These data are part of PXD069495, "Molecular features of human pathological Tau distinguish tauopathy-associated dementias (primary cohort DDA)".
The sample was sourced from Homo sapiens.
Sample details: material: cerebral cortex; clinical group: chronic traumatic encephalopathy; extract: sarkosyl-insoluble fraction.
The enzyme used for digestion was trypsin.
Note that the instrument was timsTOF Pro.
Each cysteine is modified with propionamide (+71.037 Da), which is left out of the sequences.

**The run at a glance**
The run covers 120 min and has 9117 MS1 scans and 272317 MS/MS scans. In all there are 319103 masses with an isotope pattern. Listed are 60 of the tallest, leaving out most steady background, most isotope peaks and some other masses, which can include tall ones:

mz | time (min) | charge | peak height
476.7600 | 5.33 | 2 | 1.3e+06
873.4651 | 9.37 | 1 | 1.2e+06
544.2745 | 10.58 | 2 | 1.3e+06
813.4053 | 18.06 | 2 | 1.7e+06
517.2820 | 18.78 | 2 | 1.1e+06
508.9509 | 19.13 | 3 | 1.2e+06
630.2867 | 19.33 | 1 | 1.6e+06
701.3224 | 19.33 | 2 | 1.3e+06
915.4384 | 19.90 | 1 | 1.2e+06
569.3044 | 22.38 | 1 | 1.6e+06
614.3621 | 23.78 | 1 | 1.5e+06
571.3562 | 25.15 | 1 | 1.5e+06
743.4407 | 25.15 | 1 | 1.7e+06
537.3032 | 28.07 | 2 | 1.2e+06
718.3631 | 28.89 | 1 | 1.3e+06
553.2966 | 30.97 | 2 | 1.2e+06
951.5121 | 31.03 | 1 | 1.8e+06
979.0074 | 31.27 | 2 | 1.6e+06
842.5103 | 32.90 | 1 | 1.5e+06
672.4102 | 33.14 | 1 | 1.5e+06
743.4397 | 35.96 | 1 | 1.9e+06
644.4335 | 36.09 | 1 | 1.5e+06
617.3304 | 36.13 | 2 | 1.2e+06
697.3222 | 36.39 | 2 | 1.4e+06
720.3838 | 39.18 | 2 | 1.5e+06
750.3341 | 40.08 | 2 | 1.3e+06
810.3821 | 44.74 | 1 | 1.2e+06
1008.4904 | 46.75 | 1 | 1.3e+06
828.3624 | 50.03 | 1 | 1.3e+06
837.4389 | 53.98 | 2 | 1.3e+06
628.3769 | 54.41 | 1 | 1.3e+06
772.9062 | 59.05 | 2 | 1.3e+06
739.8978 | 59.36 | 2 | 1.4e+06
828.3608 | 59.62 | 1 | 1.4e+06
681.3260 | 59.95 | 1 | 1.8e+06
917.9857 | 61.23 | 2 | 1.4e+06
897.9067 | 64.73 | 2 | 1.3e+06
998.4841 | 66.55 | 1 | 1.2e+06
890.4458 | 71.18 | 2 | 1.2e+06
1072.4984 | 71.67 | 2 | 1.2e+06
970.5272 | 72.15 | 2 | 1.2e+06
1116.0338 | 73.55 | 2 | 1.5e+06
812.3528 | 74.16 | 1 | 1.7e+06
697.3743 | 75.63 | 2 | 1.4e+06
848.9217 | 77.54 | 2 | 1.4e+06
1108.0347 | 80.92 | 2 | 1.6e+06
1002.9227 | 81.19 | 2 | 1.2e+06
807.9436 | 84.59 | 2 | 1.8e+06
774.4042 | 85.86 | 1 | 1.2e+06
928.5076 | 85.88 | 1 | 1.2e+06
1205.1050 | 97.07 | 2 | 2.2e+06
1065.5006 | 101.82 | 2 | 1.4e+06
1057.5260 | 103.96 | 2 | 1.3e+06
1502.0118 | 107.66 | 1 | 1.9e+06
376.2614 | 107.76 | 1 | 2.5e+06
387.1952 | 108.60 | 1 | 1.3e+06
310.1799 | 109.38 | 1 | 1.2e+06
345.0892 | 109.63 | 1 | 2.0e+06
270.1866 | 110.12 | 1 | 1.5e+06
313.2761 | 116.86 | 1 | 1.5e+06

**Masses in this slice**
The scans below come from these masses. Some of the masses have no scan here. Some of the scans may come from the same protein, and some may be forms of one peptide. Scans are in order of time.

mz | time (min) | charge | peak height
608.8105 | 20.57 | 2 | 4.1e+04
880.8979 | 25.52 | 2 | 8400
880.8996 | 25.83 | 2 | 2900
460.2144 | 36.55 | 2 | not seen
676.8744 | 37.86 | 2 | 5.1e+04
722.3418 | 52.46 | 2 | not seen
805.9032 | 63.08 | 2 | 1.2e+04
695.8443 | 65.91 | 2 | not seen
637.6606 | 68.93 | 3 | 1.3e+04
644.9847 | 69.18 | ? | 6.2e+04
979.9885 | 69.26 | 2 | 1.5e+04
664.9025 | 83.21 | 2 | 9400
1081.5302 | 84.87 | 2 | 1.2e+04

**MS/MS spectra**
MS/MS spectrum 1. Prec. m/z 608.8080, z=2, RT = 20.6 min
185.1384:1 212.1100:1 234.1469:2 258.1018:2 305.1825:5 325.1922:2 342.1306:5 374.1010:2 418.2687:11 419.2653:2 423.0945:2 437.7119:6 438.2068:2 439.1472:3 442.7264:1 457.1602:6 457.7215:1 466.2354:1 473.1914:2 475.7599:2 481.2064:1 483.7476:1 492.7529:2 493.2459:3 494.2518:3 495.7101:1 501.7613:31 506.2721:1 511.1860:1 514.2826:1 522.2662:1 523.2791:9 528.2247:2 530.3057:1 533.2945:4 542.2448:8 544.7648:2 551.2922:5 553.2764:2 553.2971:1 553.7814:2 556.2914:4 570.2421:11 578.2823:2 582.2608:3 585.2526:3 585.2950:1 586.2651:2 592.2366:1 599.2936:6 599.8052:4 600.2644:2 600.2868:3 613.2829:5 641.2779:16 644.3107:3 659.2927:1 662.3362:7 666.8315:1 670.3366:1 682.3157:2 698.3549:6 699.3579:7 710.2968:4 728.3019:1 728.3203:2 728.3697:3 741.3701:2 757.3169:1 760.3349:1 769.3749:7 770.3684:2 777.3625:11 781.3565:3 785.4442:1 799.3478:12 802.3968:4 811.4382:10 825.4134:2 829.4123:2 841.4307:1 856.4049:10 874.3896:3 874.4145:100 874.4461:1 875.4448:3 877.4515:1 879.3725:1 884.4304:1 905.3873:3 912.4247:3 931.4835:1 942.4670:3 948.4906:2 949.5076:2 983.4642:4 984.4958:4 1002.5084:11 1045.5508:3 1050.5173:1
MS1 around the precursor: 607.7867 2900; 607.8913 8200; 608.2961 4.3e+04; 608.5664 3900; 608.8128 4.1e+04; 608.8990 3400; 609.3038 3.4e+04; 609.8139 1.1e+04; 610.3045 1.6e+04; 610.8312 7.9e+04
Labelled peaks: 874.41 = y8; 501.76 = y9^2; 641.28 = internal-PDEDLA; 799.35 = b7; 418.27 = y4; 777.36 = y7; 570.24 = internal-PDEDL; 1002.51 = y9; 856.40 = y8-H2O; 662.34 = y6; 457.16 = internal-PDED; 437.71 = y8^2; 551.29 = y10^2; 305.18 = y3; 342.13 = internal-PDE; 984.50 = y9-H2O; 983.46 = b9; 599.81 = p-H2O^2; 533.29 = y5; 912.42 = b8; 600.29 = p-NH3^2; 493.25 = y9-NH3^2; 325.19 = b3-H2O; 234.15 = y2; 473.19 = internal-DEDL; 492.75 = y9-H2O^2; 760.33 = y7-NH3
Putative IDs: {"DVKPDEDLASK": "confident, 99%"}
Probably co-isolated: GIPHLVTHDAR [z=2] - 599.29 = y5; 698.35 = y6; 811.44 = y7; 1045.55 = y9

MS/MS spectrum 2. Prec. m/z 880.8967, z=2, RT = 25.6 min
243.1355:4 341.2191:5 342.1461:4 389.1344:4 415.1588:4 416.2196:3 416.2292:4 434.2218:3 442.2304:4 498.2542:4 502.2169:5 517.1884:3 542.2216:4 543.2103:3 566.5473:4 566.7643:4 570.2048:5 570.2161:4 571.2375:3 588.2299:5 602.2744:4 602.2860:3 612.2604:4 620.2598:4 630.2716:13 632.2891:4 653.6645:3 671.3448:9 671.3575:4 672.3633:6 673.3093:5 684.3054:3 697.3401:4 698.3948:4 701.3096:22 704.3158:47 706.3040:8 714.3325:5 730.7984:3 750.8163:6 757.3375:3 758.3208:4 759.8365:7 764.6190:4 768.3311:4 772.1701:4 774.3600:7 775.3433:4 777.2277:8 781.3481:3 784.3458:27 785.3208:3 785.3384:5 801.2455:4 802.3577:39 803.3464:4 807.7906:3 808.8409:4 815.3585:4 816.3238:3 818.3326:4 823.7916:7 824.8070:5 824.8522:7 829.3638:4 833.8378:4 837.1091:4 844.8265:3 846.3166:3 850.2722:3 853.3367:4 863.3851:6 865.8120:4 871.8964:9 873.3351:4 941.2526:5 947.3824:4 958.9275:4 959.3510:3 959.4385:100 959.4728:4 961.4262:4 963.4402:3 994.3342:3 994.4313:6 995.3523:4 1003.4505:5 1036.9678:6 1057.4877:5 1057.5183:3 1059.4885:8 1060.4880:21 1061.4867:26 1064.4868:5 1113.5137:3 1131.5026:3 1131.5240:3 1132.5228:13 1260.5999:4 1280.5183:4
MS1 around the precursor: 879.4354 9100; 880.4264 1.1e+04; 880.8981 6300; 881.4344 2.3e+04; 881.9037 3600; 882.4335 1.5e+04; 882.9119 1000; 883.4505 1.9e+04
Labelled peaks: 959.44 = y10; 704.32 = y7; 802.36 = b9; 784.35 = b9-H2O; 1061.49 = y11+i; 701.31 = b8; 1060.49 = y11; 630.27 = b7; 871.90 = p-H2O^2; 759.84 = y17^2; 774.36 = a9; 1057.49 = b12; 502.22 = b5; 785.34 = b9-NH3; 758.32 = y8-NH3; 775.34 = y8; 815.36 = y18-H2O^2; 612.26 = b7-H2O; 243.14 = b2; 389.13 = internal-EGSN[Deamidated]; 1131.52 = y12; 1113.51 = y12-H2O; 757.34 = y8-H2O
Putative IDs: {"IEGSN[Deamidated]GAATPSAPCGSGGR": "probable, 90%"}

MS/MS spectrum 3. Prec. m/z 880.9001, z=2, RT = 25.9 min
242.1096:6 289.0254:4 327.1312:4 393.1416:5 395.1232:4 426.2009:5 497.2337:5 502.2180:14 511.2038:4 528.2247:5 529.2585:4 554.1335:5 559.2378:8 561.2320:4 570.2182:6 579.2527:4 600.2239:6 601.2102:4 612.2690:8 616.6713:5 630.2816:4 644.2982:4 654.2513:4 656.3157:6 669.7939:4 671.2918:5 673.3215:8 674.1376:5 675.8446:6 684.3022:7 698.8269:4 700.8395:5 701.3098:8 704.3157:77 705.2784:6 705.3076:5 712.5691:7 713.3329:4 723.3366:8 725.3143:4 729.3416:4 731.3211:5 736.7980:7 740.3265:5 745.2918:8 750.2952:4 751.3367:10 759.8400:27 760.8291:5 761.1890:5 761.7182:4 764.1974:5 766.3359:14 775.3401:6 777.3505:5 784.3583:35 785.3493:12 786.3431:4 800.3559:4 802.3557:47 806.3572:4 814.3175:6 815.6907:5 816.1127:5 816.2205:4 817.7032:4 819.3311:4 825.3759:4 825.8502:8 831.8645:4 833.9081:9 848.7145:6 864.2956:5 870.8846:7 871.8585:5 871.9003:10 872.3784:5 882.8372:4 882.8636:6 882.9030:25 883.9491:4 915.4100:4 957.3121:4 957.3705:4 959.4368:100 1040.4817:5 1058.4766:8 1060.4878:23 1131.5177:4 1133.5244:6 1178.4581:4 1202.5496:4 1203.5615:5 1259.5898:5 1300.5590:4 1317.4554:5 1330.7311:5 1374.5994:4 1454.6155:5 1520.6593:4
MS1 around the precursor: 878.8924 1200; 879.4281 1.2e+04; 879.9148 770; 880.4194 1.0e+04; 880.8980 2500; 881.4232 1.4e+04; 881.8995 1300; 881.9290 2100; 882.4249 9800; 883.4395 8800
Same precursor as scan 2 and at about the same time. Shared peaks include that scan's b8, b9, y7, y8, y10, y11, y12 and y17^2.
Labelled peaks: 959.44 = y10; 704.32 = y7; 802.36 = b9; 784.36 = b9-H2O; 759.84 = y17^2; 1060.49 = y11; 502.22 = b5; 871.90 = p-H2O^2; 559.24 = b6; 701.31 = b8; 612.27 = b7-H2O; 775.34 = y8; 872.38 = p-NH3^2; 1259.59 = y14; 1454.62 = b16-H2O; 1203.56 = y13+i; 731.32 = y16^2; 1131.52 = y12; 1374.60 = y15; 630.28 = b7; 1202.55 = y13
Putative IDs: {"IEGSN[Deamidated]GAATPSAPCGSGGR": "confident, 98%"}

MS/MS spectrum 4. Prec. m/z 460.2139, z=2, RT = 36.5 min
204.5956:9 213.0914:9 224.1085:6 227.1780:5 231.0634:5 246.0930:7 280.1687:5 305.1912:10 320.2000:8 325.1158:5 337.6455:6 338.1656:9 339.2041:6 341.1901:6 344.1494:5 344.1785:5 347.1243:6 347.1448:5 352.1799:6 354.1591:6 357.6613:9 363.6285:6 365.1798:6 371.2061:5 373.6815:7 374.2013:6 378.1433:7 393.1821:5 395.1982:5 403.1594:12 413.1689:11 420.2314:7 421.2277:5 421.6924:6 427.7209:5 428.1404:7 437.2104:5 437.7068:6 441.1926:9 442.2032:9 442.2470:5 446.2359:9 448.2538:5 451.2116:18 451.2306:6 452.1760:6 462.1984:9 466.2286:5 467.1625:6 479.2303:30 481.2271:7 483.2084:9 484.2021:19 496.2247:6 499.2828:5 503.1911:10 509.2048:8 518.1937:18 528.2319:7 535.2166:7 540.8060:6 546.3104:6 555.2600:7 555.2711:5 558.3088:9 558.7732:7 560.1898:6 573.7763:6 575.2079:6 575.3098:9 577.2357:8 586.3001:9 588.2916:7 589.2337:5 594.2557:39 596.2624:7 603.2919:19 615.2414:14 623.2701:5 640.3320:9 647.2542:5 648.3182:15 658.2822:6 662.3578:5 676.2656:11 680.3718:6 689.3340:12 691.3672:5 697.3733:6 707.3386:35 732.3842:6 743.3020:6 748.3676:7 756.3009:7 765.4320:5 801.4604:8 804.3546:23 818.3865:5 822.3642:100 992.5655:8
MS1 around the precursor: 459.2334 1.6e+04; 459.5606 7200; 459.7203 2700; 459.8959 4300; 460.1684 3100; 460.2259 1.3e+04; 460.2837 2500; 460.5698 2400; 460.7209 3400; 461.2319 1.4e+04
Labelled peaks: 822.36 = y7; 594.26 = y5; 707.34 = y6; 479.23 = y4; 804.35 = y7-H2O; 451.21 = p-H2O^2; 518.19 = internal-DLDC; 615.24 = b5; 689.33 = y6-H2O; 462.20 = y4-NH3; 441.19 = b4; 577.24 = y5-NH3
Putative IDs: {"PDLDCASK": "confident, 99%"}

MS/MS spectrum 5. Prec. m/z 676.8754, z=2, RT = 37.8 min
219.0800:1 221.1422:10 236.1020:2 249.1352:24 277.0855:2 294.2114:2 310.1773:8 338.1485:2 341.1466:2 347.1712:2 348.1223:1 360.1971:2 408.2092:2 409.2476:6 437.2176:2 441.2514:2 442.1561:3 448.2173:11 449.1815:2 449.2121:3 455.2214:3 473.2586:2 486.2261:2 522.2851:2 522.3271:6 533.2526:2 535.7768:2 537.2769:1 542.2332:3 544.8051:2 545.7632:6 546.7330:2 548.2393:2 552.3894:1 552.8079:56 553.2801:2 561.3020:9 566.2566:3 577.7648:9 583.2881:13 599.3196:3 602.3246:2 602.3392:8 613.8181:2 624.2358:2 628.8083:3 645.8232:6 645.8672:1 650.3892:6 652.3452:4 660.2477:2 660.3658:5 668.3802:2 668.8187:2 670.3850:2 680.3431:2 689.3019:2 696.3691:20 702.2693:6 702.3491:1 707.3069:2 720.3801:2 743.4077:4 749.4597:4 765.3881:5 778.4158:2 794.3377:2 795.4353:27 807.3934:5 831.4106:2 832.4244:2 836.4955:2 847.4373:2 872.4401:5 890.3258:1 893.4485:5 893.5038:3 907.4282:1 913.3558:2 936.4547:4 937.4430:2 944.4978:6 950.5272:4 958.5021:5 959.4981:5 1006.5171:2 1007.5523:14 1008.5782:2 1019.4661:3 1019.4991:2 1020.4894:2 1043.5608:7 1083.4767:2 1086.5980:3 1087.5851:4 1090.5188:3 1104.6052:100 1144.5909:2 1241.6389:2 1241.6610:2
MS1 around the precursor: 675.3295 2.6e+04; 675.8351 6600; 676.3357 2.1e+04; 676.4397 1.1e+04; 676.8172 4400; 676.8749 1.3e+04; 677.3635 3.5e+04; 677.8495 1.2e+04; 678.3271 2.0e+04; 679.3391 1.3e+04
Labelled peaks: no assignments
Putative IDs: no confident match

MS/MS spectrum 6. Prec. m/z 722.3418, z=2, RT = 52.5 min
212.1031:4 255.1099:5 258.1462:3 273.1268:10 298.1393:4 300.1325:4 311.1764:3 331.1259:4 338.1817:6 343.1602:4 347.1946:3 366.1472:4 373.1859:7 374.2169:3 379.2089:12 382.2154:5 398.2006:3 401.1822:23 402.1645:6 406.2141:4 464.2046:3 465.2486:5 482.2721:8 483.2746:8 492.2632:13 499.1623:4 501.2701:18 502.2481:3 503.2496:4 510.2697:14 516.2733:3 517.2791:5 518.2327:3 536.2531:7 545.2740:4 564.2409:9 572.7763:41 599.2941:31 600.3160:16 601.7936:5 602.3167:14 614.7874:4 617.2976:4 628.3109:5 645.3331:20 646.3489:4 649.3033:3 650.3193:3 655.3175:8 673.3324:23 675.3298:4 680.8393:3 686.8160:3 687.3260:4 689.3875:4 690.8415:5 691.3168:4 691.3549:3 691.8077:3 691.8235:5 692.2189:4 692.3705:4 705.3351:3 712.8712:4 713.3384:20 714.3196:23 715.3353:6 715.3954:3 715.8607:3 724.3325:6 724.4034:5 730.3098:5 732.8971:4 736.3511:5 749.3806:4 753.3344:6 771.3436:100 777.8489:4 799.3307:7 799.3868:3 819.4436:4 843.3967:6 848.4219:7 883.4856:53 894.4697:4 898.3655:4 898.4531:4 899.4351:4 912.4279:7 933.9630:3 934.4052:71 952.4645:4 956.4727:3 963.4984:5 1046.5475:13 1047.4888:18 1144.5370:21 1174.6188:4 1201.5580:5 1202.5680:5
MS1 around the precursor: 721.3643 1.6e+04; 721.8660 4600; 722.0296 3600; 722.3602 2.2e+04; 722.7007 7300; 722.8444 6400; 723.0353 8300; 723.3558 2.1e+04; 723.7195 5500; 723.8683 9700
Labelled peaks: 771.34 = y7; 934.41 = y8; 572.78 = y10^2; 599.29 = y5; 714.32 = y6; 673.33 = b8; 1144.54 = y10; 713.34 = p-H2O^2; 645.33 = a8; 1047.49 = y9; 510.27 = b7; 492.26 = b7-H2O; 379.21 = y3; 482.27 = a7; 655.32 = b8-H2O; 753.33 = y7-H2O; 1202.57 = y11+i; 1201.56 = y11; 300.13 = b5; 212.10 = internal-GGP; 649.30 = y13-H2O^2; 686.82 = y14^2
Putative IDs: {"AGGGGPLYGDGYGFR": "confident, 99%"}

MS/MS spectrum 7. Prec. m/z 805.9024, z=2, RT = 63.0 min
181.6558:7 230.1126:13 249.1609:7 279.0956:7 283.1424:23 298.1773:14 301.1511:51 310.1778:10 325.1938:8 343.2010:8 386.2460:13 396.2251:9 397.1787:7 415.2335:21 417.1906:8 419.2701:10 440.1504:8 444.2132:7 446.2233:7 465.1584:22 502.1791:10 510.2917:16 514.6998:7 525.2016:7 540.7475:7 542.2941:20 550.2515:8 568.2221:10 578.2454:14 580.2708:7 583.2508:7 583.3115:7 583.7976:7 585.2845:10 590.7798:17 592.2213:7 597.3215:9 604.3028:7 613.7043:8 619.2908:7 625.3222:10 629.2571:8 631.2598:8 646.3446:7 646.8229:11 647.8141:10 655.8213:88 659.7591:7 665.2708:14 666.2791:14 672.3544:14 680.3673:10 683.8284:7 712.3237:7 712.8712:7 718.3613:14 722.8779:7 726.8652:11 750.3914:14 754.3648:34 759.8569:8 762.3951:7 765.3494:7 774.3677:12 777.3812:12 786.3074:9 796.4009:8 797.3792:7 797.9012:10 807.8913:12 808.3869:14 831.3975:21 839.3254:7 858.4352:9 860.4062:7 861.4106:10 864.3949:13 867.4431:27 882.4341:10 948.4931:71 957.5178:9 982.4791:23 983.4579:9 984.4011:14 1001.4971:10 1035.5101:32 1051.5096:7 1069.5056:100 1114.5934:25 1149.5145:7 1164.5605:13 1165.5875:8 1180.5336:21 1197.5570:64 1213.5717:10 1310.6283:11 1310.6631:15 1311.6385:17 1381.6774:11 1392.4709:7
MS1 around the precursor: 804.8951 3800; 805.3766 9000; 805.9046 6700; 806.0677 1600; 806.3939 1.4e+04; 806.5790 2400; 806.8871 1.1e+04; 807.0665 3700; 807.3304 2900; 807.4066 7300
Labelled peaks: 1069.51 = y9; 655.82 = y11^2; 1197.56 = y10; 301.15 = b4; 754.36 = y6; 867.44 = y7; 283.14 = b4-H2O; 982.48 = y8; 1180.53 = y10-NH3; 542.29 = b6; 590.78 = y10-NH3^2; 510.29 = y4; 1310.66 = y11; 718.36 = y13-NH3^2; 230.11 = b3; 646.82 = y11-H2O^2; 1381.68 = y12; 726.87 = y13^2; 310.18 = y2; 625.32 = y5; 396.23 = b5-H2O; 797.38 = p-NH3^2; 1051.51 = y9-H2O; 762.40 = y14^2
Putative IDs: {"SAAALQSDLEDSLYK": "confident, 99%"}

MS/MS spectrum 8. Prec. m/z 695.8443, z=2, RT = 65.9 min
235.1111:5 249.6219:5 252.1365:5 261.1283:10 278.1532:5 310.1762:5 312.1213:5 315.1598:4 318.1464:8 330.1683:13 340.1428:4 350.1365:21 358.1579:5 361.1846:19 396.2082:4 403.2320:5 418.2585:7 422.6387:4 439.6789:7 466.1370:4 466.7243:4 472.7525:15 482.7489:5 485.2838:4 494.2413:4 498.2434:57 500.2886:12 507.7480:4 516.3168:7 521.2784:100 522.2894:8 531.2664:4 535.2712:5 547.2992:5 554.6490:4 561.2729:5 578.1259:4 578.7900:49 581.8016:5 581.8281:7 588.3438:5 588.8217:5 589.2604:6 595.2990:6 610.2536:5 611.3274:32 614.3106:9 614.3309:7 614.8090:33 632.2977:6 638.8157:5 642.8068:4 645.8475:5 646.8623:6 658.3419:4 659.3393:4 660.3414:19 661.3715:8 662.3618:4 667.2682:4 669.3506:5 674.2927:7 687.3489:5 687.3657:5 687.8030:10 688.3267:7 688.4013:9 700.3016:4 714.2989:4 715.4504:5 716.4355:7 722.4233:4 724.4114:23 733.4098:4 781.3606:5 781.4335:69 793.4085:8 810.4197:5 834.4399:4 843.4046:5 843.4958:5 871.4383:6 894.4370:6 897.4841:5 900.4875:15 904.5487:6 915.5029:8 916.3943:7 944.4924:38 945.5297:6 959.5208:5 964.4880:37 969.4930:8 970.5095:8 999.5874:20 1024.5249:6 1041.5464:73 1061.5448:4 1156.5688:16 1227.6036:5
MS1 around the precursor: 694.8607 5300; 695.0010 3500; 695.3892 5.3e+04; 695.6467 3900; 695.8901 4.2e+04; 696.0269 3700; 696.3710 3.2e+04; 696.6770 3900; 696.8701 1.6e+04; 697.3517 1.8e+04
Labelled peaks: 521.28 = y9^2; 1041.55 = y9; 781.43 = y7; 498.24 = y4; 578.79 = y10^2; 944.49 = y8; 611.33 = y5; 724.41 = y6; 350.14 = b3; 361.18 = y3; 1156.57 = y10; 472.75 = y8^2; 614.31 = y11^2; 318.15 = internal-PYG; 1024.52 = y9-NH3; 1227.60 = y11; 610.25 = b5; 235.11 = b2; 667.27 = b6
Putative IDs: {"YADPYGLLHEGR": "confident, 99%"}

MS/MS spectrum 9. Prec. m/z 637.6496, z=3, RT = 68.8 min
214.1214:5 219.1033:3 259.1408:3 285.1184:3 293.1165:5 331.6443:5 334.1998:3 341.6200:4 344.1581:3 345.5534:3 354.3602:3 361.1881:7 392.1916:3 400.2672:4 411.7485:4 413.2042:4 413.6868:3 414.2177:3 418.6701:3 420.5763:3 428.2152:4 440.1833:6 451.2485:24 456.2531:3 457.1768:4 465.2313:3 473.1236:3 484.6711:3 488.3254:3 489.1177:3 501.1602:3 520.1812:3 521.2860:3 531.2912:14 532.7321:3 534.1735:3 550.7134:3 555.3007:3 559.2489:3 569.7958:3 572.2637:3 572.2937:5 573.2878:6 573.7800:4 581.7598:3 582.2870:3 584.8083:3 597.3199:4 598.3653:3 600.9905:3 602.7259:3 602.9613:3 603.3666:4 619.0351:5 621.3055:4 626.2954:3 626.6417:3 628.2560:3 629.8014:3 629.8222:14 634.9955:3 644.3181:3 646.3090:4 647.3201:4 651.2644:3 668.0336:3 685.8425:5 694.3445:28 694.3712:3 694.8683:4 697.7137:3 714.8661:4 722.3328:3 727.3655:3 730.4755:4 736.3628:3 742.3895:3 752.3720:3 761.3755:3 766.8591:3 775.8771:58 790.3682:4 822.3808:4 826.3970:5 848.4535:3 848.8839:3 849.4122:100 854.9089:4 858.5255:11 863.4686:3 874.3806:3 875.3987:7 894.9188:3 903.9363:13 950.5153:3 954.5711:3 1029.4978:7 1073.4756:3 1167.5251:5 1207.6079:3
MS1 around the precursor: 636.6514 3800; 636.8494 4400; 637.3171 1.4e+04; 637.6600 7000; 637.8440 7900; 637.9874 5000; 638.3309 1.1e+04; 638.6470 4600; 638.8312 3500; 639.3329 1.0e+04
Labelled peaks: 849.41 = y13^2; 775.88 = y12^2; 694.34 = y11^2; 451.25 = y7^2; 629.82 = y10^2; 531.29 = y4; 361.19 = b3; 573.29 = y9^2; 440.18 = internal-FYE; 685.84 = y11-NH3^2; 293.12 = internal-YE; 214.12 = b2; 646.31 = y5; 621.31 = y10-NH3^2; 344.16 = b3-NH3
Putative IDs: {"NVFYELEDVRDIQDR": "confident, 99%"}

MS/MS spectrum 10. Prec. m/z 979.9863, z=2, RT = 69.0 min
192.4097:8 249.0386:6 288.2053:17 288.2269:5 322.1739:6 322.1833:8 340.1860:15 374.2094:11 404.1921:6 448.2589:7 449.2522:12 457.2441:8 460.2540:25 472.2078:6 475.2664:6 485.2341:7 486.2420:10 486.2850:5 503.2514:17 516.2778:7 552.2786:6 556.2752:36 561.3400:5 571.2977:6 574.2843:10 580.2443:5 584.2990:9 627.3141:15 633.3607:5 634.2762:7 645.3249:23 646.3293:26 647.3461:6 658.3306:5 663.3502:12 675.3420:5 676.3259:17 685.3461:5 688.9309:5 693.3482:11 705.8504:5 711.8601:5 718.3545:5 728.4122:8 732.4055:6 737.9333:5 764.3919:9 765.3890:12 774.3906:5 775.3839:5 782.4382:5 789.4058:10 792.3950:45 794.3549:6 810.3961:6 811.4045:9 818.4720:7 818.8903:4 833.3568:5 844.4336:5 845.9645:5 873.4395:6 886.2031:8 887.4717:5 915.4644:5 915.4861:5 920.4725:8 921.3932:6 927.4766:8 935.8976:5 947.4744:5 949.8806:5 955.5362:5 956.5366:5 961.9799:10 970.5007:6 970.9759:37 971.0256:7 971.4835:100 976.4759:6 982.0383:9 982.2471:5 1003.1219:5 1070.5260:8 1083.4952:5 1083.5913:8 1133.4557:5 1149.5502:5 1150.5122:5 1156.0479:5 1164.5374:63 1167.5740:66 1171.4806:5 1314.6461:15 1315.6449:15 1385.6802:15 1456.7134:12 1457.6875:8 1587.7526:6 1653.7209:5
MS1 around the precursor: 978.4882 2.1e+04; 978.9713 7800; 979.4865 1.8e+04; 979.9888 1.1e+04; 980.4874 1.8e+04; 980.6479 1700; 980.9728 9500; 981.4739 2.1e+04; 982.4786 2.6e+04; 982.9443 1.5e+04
Labelled peaks: 971.48 = p-NH3^2; 1167.57 = y11; 792.40 = b7; 970.98 = p-H2O^2; 556.28 = b5-H2O; 460.25 = y4; 645.32 = b6; 676.33 = y6; 288.21 = y2; 503.25 = b4; 1315.64 = y12+i; 1314.65 = y12; 627.31 = b6-H2O; 340.19 = b3; 1385.68 = y13; 1456.71 = y14; 663.35 = internal-PLYAAF; 374.21 = internal-PLY; 693.35 = y13^2; 574.28 = b5; 789.41 = y7; 584.30 = y11^2; 1070.53 = y10; 485.23 = b4-H2O; 322.17 = b3-H2O; 810.40 = y15^2; 915.46 = y17^2; 1149.55 = y11-H2O; 774.39 = b7-H2O
Putative IDs: {"EPLYAAFPGSHLTN[Deamidated]GDLR": "confident, 99%"}

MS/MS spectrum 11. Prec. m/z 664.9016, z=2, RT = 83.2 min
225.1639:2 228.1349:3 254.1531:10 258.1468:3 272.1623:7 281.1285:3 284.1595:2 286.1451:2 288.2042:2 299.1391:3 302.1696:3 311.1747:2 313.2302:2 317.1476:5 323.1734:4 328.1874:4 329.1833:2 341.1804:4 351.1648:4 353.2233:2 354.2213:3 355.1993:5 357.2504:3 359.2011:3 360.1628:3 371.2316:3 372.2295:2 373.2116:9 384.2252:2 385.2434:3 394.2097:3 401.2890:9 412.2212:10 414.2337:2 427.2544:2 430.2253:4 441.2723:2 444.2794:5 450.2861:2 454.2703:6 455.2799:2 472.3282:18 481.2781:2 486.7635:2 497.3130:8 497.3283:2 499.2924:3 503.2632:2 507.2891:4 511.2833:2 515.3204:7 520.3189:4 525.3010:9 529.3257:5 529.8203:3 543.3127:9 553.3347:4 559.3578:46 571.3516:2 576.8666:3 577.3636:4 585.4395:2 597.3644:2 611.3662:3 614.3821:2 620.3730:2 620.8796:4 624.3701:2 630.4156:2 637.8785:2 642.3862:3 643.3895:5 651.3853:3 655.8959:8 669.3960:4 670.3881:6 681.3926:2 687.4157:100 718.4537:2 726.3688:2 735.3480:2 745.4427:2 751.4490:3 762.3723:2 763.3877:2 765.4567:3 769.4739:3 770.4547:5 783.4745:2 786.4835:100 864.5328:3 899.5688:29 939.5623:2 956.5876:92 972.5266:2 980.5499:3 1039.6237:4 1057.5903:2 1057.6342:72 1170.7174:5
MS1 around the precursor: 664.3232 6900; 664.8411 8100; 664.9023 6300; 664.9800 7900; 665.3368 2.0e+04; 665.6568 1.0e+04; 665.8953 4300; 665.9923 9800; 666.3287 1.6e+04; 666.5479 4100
Labelled peaks: 687.42 = y6; 786.48 = y7; 956.59 = y9; 1057.63 = y10; 559.36 = y5; 899.57 = y8; 472.33 = y4; 254.15 = b3-H2O; 412.22 = b5-H2O; 373.21 = b4; 525.30 = b6-H2O; 543.31 = b6; 401.29 = y3; 655.90 = p-H2O^2; 272.16 = b3; 515.32 = a6; 670.39 = y6-NH3; 1170.72 = y11; 355.20 = b4-H2O; 529.33 = y10^2; 770.45 = b8; 1039.62 = y10-H2O; 669.40 = y6-H2O; 520.32 = y10-H2O^2; 430.23 = b5; 385.24 = internal-LTGL; 642.39 = b7; 371.23 = internal-TGLV; 302.17 = internal-SLT; 576.87 = y11-H2O^2; 228.13 = internal-VQ; 624.37 = b7-H2O; 288.20 = y2; 939.56 = y9-NH3; 620.37 = y12-H2O^2; 284.16 = internal-SLT-H2O; 450.29 = y8^2
Putative IDs: {"ASLTGLVQSALLR": "confident, 99%"}

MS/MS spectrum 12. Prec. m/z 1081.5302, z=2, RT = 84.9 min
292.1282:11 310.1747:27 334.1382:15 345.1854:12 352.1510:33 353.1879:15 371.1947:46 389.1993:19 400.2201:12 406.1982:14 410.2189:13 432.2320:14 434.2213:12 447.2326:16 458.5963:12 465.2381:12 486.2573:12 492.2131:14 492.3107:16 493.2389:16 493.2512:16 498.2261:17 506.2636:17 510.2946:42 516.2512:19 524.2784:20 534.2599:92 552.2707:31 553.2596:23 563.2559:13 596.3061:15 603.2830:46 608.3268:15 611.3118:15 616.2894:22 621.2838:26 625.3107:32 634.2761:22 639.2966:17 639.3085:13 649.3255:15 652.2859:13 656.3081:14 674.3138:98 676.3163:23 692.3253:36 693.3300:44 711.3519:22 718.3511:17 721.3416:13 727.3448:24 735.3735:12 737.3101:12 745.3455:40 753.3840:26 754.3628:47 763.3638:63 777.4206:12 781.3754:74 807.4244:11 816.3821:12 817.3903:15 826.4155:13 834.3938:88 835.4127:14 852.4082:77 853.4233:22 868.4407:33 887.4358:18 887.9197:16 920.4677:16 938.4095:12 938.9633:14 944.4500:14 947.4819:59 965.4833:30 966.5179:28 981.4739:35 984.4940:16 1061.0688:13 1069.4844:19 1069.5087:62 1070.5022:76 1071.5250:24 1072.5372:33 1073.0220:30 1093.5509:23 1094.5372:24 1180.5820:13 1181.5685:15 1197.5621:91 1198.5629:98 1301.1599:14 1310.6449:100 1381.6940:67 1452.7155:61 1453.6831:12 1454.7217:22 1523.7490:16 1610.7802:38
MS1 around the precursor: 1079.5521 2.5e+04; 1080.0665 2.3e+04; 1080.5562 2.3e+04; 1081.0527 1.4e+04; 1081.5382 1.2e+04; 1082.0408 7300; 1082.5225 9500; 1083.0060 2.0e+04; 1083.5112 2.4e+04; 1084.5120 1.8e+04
Against scan 7, this peptide measures about 551.26 Da heavier. The peaks in common include scan 7's y2, y4, y5, y6, y9, y10, y11 and y12. Moved by the same mass: scan 7's b3 to 781.38 (b8 here), b4 to 852.41 (b9 here), b6 to 1093.55 (b11 here).
Labelled peaks: 1310.64 = y11; 1198.56 = y10+i; 534.26 = b5-H2O; 1197.56 = y10; 834.39 = b9-H2O; 852.41 = b9; 781.38 = b8; 1381.69 = y12; 763.36 = b8-H2O; 1069.51 = y9; 1452.72 = y13; 947.48 = b10-H2O; 754.36 = y6; 371.19 = b4-H2O; 510.29 = y4; 1610.78 = y15; 692.33 = b7-H2O; 981.47 = y18^2; 352.15 = internal-STY; 1072.54 = p-H2O^2; 625.31 = y5; 552.27 = b5; 1073.02 = p-NH3^2; 965.48 = b10; 310.17 = y2; 621.28 = b6-H2O; 753.38 = y14-H2O^2; 1093.55 = b11; 389.20 = b4; 887.44 = y16^2; 718.35 = y13-NH3^2; 639.30 = b6; 1523.75 = y14; 334.14 = internal-STY-H2O; 1180.58 = b12; 400.22 = internal-ALQS
Putative IDs: {"SLSTYSAAALQSDLEDSLYK": "confident, 99%"}

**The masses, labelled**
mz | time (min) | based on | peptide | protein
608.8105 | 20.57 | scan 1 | DVKPDEDLASK | SRCIN1
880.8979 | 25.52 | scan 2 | IEGSN[Deamidated]GAATPSAPCGSGGR | SRCIN1
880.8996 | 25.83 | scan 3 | IEGSN[Deamidated]GAATPSAPCGSGGR | SRCIN1
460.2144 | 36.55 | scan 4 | PDLDCASK | SRCIN1
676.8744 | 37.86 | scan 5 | no label | -
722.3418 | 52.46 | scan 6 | AGGGGPLYGDGYGFR | SRCIN1
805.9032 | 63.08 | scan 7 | SAAALQSDLEDSLYK | SRCIN1
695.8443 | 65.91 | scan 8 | YADPYGLLHEGR | SRCIN1
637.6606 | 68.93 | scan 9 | NVFYELEDVRDIQDR | SRCIN1
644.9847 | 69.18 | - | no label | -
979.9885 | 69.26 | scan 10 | EPLYAAFPGSHLTN[Deamidated]GDLR | SRCIN1
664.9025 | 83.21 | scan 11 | ASLTGLVQSALLR | SRCIN1
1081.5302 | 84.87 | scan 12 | SLSTYSAAALQSDLEDSLYK | SRCIN1

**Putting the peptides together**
- Scans 1, 2, 3, 4, 6, 7, 8, 9, 10, 11 and 12: 10 peptides of SRC kinase signaling inhibitor 1 (SRCIN1, Q9C0H9). These scans cover residues 238-252, 261-278, 373-383, 396-407, 434-453, 455-469, 578-590, 601-619 and 946-953 of its 1183 residues.